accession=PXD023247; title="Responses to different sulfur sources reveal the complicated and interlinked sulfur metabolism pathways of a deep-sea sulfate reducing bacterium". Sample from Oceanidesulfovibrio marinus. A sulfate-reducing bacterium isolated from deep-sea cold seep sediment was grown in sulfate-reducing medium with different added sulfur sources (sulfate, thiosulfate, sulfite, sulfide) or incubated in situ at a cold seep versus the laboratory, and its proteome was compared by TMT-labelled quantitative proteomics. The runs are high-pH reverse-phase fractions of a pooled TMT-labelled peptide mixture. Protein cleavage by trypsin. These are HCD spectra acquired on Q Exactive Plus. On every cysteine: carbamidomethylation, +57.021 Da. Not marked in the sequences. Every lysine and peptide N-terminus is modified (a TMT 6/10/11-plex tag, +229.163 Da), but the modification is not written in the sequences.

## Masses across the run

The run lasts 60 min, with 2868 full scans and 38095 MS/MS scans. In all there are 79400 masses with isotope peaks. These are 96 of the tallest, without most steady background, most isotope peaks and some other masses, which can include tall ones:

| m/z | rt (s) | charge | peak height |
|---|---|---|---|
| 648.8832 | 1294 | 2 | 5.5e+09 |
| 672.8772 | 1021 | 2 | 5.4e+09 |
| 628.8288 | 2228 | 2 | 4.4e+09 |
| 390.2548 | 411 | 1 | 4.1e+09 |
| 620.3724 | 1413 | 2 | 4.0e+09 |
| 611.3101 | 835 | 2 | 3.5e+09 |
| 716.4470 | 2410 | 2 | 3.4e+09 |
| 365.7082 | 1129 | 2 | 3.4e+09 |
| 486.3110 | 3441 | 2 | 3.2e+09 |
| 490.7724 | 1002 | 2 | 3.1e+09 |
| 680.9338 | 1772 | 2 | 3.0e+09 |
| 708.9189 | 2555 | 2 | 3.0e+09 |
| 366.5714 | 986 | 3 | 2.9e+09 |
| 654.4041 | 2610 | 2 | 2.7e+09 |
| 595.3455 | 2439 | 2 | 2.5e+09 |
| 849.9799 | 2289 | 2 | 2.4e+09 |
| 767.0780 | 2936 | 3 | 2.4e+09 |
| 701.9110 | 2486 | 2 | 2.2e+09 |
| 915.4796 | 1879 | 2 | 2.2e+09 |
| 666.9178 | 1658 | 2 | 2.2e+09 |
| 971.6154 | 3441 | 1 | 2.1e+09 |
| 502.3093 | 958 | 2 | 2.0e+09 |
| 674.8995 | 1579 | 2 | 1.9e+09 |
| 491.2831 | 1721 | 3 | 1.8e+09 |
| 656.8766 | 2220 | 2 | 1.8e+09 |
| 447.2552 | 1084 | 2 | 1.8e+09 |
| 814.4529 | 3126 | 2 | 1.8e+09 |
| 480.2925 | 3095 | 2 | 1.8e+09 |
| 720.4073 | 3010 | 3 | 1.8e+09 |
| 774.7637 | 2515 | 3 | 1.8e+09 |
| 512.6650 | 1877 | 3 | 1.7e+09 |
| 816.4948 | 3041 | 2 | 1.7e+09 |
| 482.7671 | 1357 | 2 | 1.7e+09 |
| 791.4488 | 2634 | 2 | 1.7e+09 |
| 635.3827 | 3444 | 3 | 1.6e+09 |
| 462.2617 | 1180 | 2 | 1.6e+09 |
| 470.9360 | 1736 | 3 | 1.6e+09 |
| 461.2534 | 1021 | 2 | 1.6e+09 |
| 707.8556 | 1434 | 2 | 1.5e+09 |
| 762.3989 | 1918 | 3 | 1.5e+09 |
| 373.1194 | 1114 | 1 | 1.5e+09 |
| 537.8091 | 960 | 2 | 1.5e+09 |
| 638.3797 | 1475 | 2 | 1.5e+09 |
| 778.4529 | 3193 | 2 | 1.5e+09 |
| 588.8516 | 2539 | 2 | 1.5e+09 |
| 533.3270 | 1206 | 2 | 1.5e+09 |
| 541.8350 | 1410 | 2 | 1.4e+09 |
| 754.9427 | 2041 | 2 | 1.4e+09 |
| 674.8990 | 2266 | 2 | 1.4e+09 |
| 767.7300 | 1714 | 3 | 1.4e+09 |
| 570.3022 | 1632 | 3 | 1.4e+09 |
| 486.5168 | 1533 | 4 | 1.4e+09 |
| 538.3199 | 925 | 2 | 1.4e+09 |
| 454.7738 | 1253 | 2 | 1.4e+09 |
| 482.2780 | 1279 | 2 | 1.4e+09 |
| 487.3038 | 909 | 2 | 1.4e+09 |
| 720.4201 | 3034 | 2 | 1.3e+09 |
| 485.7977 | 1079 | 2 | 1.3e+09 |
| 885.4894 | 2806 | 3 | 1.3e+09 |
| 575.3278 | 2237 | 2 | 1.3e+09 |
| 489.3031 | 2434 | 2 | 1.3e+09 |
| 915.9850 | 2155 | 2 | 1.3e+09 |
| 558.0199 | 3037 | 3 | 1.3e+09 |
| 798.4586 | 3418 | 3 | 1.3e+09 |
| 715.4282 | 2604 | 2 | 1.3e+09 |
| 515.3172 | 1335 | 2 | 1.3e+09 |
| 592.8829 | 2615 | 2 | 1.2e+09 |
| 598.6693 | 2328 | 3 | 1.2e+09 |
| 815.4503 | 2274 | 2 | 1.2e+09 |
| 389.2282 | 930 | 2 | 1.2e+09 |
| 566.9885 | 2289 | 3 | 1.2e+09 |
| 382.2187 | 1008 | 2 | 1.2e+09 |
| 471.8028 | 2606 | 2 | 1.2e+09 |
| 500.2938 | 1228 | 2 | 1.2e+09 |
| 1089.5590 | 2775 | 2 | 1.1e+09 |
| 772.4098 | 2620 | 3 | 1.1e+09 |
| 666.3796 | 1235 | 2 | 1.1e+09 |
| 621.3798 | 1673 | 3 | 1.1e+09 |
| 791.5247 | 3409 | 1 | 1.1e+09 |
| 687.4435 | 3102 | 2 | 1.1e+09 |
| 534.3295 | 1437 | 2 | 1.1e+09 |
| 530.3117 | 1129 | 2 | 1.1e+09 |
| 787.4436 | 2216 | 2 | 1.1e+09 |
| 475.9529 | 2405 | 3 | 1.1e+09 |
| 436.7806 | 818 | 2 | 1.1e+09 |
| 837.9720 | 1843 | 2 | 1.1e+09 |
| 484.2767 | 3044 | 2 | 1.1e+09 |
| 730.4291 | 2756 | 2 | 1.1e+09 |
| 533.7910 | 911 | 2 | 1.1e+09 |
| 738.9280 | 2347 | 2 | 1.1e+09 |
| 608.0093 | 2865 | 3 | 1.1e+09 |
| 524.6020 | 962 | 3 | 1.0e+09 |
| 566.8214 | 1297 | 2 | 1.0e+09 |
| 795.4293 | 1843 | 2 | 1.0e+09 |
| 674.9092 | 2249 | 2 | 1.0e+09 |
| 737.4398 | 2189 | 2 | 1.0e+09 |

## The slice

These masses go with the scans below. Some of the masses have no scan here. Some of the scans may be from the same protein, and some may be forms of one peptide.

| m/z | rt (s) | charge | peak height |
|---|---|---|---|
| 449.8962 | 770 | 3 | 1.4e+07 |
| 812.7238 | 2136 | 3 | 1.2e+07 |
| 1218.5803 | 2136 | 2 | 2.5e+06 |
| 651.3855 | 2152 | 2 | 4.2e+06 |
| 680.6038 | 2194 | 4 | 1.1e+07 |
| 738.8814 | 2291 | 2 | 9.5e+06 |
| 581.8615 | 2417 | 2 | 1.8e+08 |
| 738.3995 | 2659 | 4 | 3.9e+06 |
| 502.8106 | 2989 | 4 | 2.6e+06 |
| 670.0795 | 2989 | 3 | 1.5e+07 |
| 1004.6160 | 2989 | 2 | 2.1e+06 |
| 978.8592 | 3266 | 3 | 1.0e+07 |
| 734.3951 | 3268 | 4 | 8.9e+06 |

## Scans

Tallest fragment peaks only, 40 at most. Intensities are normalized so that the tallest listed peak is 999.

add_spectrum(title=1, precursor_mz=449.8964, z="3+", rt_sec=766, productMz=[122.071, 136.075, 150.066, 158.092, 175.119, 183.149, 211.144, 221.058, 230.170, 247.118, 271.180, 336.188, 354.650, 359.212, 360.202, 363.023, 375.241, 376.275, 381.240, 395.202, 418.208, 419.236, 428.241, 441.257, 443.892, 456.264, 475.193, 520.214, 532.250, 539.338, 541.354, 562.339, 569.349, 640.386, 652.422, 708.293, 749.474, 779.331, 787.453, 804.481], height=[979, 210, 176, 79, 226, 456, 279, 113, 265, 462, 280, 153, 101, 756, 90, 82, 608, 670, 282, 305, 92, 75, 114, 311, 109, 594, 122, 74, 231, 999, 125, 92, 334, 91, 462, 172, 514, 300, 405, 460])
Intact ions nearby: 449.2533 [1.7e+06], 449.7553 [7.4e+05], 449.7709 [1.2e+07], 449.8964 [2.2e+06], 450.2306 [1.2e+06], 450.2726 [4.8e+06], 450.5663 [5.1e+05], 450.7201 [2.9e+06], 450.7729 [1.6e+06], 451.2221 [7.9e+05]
Assignment: no reliable match

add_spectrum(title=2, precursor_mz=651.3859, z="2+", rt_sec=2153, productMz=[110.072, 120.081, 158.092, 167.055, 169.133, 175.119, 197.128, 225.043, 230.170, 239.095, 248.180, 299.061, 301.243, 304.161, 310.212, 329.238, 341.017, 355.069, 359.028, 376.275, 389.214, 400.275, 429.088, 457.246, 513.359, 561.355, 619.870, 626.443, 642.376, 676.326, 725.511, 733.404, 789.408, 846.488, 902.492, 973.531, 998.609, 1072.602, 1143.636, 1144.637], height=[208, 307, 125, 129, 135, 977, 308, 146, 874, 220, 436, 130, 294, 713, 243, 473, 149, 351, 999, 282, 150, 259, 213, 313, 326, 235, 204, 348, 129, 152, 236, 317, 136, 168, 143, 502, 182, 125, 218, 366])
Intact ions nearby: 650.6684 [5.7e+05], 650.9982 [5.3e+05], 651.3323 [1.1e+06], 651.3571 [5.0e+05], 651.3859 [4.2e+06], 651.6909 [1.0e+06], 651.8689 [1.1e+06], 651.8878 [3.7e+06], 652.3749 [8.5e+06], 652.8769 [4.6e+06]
Assignment: VALIVGSEER
ID confidence: 0.99
Source protein: AI-2E family transporter (E8L03_11770, A0ABX6NG24)
Fragment ions: 175.119 -> y1 | 304.161 -> y2 | 676.326 -> y6 | 789.408 -> y7 | 902.492 -> y8 | 973.531 -> y9 | 329.238 -> b1 | 400.275 -> b2 | 513.359 -> b3 | 626.443 -> b4 | 725.511 -> b5 | 998.609 -> b8 | 158.092 -> y1-NH3 | 301.243 -> a1 | 642.376 -> precursor-H2O^2+ | 230.170 -> intact tag

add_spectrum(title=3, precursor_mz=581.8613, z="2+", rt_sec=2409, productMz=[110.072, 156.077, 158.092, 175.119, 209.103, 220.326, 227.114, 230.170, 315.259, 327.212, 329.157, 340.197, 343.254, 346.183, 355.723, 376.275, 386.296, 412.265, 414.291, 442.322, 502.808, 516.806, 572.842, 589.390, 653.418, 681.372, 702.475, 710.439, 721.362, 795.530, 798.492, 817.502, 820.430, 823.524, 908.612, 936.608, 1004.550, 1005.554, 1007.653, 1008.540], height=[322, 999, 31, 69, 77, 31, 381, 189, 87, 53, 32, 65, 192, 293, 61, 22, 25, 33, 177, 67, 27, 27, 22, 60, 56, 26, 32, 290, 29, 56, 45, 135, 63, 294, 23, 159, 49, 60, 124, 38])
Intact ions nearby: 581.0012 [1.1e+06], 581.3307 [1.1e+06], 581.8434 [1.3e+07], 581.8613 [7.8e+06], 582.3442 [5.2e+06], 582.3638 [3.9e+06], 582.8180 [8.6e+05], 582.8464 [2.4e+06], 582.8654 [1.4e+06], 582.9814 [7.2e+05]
Assignment: LAPAAGLLAH
ID confidence: 0.99
Source protein: Type I-E CRISPR-associated protein Cse2/CasB (casB, A0ABX6NBQ0)
Fragment ions: 156.077 -> y1 | 227.114 -> y2 | 340.197 -> y3 | 343.254 -> b1 | 414.291 -> b2 | 653.418 -> b5 | 710.439 -> b6 | 823.524 -> b7 | 936.608 -> b8 | 1007.653 -> b9 | 209.103 -> y2-H2O | 315.259 -> a1 | 386.296 -> a2 | 795.530 -> a7 | 908.612 -> a8 | 110.072 -> H immonium | 230.170 -> intact tag

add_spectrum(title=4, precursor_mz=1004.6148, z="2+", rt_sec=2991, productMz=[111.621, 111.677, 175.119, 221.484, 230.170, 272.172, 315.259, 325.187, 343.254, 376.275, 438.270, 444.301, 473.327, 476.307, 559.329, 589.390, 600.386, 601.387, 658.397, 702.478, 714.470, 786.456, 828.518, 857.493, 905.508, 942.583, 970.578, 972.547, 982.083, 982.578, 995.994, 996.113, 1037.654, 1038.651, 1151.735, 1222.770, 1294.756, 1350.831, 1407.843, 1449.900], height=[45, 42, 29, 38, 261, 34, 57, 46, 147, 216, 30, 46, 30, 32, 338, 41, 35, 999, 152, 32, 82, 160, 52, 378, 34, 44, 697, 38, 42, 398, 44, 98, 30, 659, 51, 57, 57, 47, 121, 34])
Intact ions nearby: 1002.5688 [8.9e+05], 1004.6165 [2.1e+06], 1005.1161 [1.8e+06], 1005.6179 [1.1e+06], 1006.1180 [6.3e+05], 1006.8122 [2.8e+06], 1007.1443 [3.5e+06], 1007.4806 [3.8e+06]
Assignment: ITDVQAIPLNIPQK
ID confidence: 0.99
Source protein: Mandelate racemase/muconate lactonizing enzyme family protein (E8L03_20610, A0ABX6NKR6)
Fragment ions: 376.275 -> y1 | 601.387 -> y3 | 714.470 -> y4 | 828.518 -> y5 | 1038.651 -> y7 | 1151.735 -> y8 | 1222.770 -> y9 | 1350.831 -> y10 | 1449.900 -> y11 | 343.254 -> b1 | 444.301 -> b2 | 559.329 -> b3 | 658.397 -> b4 | 786.456 -> b5 | 857.493 -> b6 | 970.578 -> b7 | 1294.756 -> b10 | 1407.843 -> b11 | 315.259 -> a1 | 942.583 -> a7 | 325.187 -> internal PLN | 438.270 -> internal IPLN | 230.170 -> intact tag

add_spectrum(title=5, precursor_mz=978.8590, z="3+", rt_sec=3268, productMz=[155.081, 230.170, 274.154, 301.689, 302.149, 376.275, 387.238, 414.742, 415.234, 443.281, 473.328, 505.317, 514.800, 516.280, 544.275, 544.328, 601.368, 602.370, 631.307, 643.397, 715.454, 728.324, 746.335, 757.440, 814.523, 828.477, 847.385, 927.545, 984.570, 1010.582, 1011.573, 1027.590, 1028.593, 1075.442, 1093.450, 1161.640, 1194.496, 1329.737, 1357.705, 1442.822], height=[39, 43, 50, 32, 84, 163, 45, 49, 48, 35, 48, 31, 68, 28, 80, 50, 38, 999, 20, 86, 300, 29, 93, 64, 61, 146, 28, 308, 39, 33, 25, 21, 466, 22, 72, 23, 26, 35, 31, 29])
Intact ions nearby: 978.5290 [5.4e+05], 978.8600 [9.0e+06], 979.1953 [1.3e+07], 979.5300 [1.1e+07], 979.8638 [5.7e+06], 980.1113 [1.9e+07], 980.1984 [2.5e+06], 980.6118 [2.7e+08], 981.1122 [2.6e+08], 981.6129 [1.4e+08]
Assignment: NVTVNAVTPGFIESDMTDVLPEK
ID confidence: 0.99
Source protein: 3-oxoacyl-[acyl-carrier-protein] reductase (fabG, A0ABX6NDE0)
Fragment ions: 376.275 -> y1 | 505.317 -> y2 | 602.370 -> y3 | 301.689 -> y3^2+ | 715.454 -> y4 | 814.523 -> y5 | 1161.640 -> y8 | 443.281 -> b2 | 544.328 -> b3 | 643.397 -> b4 | 757.440 -> b5 | 828.477 -> b6 | 927.545 -> b7 | 1028.593 -> b8 | 1329.737 -> b11 | 1442.822 -> b12 | 1010.582 -> b8-H2O | 1011.573 -> b8-NH3 | 155.081 -> internal PG | 302.149 -> internal PGF | 415.234 -> internal PGFI | 544.275 -> internal PGFIE | 631.307 -> internal PGFIES | 230.170 -> intact tag

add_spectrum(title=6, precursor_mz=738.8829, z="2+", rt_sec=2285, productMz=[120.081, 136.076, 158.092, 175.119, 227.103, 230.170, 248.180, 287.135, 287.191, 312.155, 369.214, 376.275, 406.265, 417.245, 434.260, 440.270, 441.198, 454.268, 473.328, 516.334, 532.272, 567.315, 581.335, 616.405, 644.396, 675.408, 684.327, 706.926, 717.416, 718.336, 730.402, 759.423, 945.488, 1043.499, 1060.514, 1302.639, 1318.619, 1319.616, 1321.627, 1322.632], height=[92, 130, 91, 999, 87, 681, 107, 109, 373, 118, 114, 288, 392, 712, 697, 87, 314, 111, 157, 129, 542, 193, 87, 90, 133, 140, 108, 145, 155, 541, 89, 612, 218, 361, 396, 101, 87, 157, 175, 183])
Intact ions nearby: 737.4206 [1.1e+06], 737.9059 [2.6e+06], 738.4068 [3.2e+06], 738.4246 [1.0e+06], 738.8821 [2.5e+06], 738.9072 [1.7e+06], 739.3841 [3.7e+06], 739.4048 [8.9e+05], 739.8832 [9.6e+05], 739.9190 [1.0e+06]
Assignment: GFPLDADDIER
ID confidence: 0.99
Source protein: Type I-E CRISPR-associated protein Cse2/CasB (casB, A0ABX6NBQ0)
Fragment ions: 175.119 -> y1 | 417.245 -> y3 | 532.272 -> y4 | 718.336 -> y6 | 1043.499 -> y9 | 287.191 -> b1 | 434.260 -> b2 | 644.396 -> b4 | 759.423 -> b5 | 945.488 -> b7 | 1060.514 -> b8 | 1302.639 -> b10 | 158.092 -> y1-NH3 | 287.135 -> y2-NH3 | 406.265 -> a2 | 616.405 -> a4 | 120.081 -> F immonium | 230.170 -> intact tag

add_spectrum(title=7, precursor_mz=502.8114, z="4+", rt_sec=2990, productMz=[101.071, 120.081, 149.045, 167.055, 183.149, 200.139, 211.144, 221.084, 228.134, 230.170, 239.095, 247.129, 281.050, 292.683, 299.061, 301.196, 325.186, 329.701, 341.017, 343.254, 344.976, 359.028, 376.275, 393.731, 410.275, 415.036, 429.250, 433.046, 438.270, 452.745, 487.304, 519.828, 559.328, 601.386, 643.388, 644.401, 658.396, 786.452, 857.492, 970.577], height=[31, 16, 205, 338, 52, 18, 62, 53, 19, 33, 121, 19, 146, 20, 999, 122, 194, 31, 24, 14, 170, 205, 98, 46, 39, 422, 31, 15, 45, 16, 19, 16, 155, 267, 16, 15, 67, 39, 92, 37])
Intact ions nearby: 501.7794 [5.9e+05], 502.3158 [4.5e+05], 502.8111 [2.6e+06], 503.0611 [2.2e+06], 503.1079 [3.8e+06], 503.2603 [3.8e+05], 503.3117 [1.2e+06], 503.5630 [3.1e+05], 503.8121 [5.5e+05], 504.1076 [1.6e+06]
The same neutral mass as scan 4, in a different charge state and at about the same time. The peaks in common include that scan's b1, b3, b4, b5, b6, b7, y1 and y3.
Assignment: ITDVQAIPLNIPQK
ID confidence: 0.99
Source protein: Mandelate racemase/muconate lactonizing enzyme family protein (E8L03_20610, A0ABX6NKR6)
Fragment ions: 376.275 -> y1 | 601.386 -> y3 | 301.196 -> y3^2+ | 519.828 -> y7^2+ | 343.254 -> b1 | 559.328 -> b3 | 658.396 -> b4 | 786.452 -> b5 | 857.492 -> b6 | 970.577 -> b7 | 487.304 -> y2-NH3 | 292.683 -> y3-NH3^2+ | 325.186 -> internal PLN | 438.270 -> internal IPLN | 101.071 -> Q immonium | 230.170 -> intact tag

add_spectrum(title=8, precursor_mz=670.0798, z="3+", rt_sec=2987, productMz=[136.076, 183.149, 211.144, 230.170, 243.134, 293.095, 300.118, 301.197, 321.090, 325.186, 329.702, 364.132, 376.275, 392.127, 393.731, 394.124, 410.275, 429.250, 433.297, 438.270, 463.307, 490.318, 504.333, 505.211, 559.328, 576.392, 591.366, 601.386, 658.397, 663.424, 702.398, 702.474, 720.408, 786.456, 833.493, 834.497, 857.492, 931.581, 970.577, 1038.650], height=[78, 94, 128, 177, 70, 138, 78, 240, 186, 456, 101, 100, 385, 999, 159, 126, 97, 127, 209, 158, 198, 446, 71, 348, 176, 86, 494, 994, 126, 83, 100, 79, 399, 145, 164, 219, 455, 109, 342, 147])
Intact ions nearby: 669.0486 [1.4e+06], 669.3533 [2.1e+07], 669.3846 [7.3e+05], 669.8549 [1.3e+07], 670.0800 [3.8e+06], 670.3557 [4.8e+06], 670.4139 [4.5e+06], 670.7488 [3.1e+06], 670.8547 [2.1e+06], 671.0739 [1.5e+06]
The same neutral mass as scan 7, in a different charge state and at about the same time. Recurring here: scan 7's b3, b4, b5, b6, b7, y1, y3 and y3^2+.
Assignment: ITDVQAIPLNIPQK
ID confidence: 0.99
Source protein: Mandelate racemase/muconate lactonizing enzyme family protein (E8L03_20610, A0ABX6NKR6)
Fragment ions: 376.275 -> y1 | 504.333 -> y2 | 601.386 -> y3 | 301.197 -> y3^2+ | 1038.650 -> y7 | 833.493 -> y13^2+ | 559.328 -> b3 | 658.397 -> b4 | 786.456 -> b5 | 857.492 -> b6 | 970.577 -> b7 | 325.186 -> internal PLN | 438.270 -> internal IPLN | 230.170 -> intact tag

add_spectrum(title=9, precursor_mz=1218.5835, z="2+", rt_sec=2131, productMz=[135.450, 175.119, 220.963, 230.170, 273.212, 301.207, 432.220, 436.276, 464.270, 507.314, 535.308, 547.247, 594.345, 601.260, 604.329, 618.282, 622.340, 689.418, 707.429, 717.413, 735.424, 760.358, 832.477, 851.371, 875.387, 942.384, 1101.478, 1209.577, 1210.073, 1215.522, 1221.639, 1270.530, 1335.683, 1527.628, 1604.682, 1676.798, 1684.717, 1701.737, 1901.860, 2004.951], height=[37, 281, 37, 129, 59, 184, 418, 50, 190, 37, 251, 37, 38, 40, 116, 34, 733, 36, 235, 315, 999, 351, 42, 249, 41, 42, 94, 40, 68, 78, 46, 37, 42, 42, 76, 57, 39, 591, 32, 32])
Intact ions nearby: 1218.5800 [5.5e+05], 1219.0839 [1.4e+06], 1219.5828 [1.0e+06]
Assignment: AYASLPPYENPEDAAADAADR
ID confidence: 0.99
Source protein: Mandelate racemase/muconate lactonizing enzyme family protein (E8L03_20610, A0ABX6NKR6)
Fragment ions: 175.119 -> y1 | 432.220 -> y4 | 547.247 -> y5 | 618.282 -> y6 | 760.358 -> y8 | 875.387 -> y9 | 1101.478 -> y11 | 1215.522 -> y12 | 1604.682 -> y15 | 1701.737 -> y16 | 851.371 -> y16^2+ | 1901.860 -> y18 | 301.207 -> b1 | 464.270 -> b2 | 535.308 -> b3 | 622.340 -> b4 | 735.424 -> b5 | 832.477 -> b6 | 1221.639 -> b9 | 1335.683 -> b10 | 1676.798 -> b13 | 2004.951 -> b17 | 601.260 -> y6-NH3 | 1684.717 -> y16-NH3 | 604.329 -> b4-H2O | 717.413 -> b5-H2O | 273.212 -> a1 | 436.276 -> a2 | 507.314 -> a3 | 594.345 -> a4 | 707.429 -> a5 | 1209.577 -> precursor-H2O^2+ | 1210.073 -> precursor-NH3^2+ | 230.170 -> intact tag

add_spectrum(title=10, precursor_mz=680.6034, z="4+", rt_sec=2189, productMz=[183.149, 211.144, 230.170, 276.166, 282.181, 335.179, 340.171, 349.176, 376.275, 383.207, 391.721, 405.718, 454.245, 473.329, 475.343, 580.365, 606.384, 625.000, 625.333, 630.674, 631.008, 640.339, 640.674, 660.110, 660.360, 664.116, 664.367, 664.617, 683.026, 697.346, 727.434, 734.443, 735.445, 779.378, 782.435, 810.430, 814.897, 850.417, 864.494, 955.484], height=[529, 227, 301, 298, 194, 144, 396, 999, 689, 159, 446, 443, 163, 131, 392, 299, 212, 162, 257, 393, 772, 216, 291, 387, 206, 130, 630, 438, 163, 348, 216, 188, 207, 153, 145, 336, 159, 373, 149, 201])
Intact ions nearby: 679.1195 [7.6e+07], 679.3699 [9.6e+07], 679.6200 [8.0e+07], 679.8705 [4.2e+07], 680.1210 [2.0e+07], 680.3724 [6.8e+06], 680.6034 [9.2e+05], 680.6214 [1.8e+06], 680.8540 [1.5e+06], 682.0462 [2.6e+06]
Assignment: EHSNIPIAAGENEYTHFGFK
ID confidence: 0.99
Source protein: Mandelate racemase/muconate lactonizing enzyme family protein (E8L03_20610, A0ABX6NKR6)
Fragment ions: 376.275 -> y1 | 580.365 -> y3 | 727.434 -> y4 | 864.494 -> y5 | 779.378 -> y11^2+ | 814.897 -> y12^2+ | 850.417 -> y13^2+ | 955.484 -> y15^2+ | 697.346 -> b4 | 349.176 -> b4^2+ | 810.430 -> b5 | 405.718 -> b5^2+ | 454.245 -> b6^2+ | 340.171 -> b4-H2O^2+ | 782.435 -> a5 | 282.181 -> internal PIA | 230.170 -> intact tag

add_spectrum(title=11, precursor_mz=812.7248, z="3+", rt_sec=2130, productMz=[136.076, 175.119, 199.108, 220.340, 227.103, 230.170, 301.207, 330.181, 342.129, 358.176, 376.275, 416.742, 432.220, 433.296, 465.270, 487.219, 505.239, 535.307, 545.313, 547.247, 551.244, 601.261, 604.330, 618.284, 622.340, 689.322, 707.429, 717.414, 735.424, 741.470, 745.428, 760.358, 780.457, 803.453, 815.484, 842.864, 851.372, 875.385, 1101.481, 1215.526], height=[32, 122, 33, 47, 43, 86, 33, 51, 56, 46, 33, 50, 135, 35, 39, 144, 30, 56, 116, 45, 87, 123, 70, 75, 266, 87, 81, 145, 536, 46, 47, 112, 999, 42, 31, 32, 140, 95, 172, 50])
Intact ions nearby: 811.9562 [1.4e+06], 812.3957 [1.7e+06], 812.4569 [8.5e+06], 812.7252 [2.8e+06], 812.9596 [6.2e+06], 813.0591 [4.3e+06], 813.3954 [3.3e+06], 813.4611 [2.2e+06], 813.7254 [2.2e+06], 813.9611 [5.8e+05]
The same neutral mass as scan 9, in a different charge state and at about the same time. The peaks in common include scan 9's y4, y5, y6, y8, y9, y11, y12 and y16^2+.
Assignment: AYASLPPYENPEDAAADAADR
ID confidence: 0.99
Source protein: Mandelate racemase/muconate lactonizing enzyme family protein (E8L03_20610, A0ABX6NKR6)
Fragment ions: 175.119 -> y1 | 432.220 -> y4 | 547.247 -> y5 | 618.284 -> y6 | 689.322 -> y7 | 760.358 -> y8 | 875.385 -> y9 | 1101.481 -> y11 | 551.244 -> y11^2+ | 1215.526 -> y12 | 851.372 -> y16^2+ | 301.207 -> b1 | 535.307 -> b3 | 622.340 -> b4 | 735.424 -> b5 | 601.261 -> y6-NH3 | 842.864 -> y16-NH3^2+ | 604.330 -> b4-H2O | 717.414 -> b5-H2O | 707.429 -> a5 | 199.108 -> internal PE-CO | 227.103 -> internal PE | 342.129 -> internal PED | 358.176 -> internal PPY | 487.219 -> internal PPYE | 136.076 -> Y immonium | 230.170 -> intact tag

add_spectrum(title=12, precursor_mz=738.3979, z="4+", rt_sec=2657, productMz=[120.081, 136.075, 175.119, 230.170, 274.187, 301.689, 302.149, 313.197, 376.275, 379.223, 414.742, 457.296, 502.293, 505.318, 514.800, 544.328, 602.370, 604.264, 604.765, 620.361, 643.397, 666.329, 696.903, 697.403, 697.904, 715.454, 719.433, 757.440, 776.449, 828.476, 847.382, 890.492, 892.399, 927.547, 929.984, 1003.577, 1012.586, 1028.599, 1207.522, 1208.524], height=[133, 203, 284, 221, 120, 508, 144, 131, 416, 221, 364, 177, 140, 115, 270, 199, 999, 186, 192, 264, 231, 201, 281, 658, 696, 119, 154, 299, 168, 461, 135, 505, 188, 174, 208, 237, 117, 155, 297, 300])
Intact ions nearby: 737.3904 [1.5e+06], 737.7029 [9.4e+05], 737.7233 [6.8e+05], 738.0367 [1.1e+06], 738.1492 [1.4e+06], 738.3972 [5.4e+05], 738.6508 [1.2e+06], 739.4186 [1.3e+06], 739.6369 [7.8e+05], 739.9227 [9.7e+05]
Relative to scan 5, this peptide measures about 16.01 Da heavier. Recurring here: that scan's b6, b7, b8, y1, y2, y3, y3^2+ and y4.
Assignment: NVTVNAVTPGFIESDM(ox)TDVLPEK
ID confidence: 0.90
Source protein: 3-oxoacyl-[acyl-carrier-protein] reductase (fabG, A0ABX6NDE0)
Fragment ions: 376.275 -> y1 | 505.318 -> y2 | 602.370 -> y3 | 301.689 -> y3^2+ | 715.454 -> y4 | 544.328 -> b3 | 643.397 -> b4 | 757.440 -> b5 | 828.476 -> b6 | 927.547 -> b7 | 1028.599 -> b8 | 1012.586 -> y7-H2O | 302.149 -> internal PGF | 120.081 -> F immonium | 230.170 -> intact tag

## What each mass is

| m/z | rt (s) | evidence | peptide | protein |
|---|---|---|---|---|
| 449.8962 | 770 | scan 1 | unknown | - |
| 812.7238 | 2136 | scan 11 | AYASLPPYENPEDAAADAADR | Mandelate racemase/muconate lactonizing enzyme family protein (A0ABX6NKR6) |
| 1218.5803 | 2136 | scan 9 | AYASLPPYENPEDAAADAADR | Mandelate racemase/muconate lactonizing enzyme family protein (A0ABX6NKR6) |
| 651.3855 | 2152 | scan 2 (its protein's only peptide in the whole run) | VALIVGSEER | AI-2E family transporter (A0ABX6NG24) (rests on one peptide) |
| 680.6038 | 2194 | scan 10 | EHSNIPIAAGENEYTHFGFK | Mandelate racemase/muconate lactonizing enzyme family protein (A0ABX6NKR6) |
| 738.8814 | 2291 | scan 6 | GFPLDADDIER | casB |
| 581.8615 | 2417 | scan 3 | LAPAAGLLAH | casB |
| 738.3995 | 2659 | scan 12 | NVTVNAVTPGFIESDM(ox)TDVLPEK | fabG |
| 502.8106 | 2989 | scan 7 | ITDVQAIPLNIPQK | Mandelate racemase/muconate lactonizing enzyme family protein (A0ABX6NKR6) |
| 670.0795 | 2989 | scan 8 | ITDVQAIPLNIPQK | Mandelate racemase/muconate lactonizing enzyme family protein (A0ABX6NKR6) |
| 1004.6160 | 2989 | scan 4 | ITDVQAIPLNIPQK | Mandelate racemase/muconate lactonizing enzyme family protein (A0ABX6NKR6) |
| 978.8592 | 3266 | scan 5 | NVTVNAVTPGFIESDMTDVLPEK | fabG |
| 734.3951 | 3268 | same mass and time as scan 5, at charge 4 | NVTVNAVTPGFIESDMTDVLPEK | fabG |

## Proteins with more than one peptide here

- Scans 3 and 6: 2 peptides of Type I-E CRISPR-associated protein Cse2/CasB (casB, A0ABX6NBQ0). These scans cover residues 61-81 of its 164 residues.
- Scans 4, 7, 8, 9, 10 and 11: 3 peptides of Mandelate racemase/muconate lactonizing enzyme family protein (E8L03_20610, A0ABX6NKR6). These scans cover residues 3-16, 135-155 and 232-251 of its 363 residues.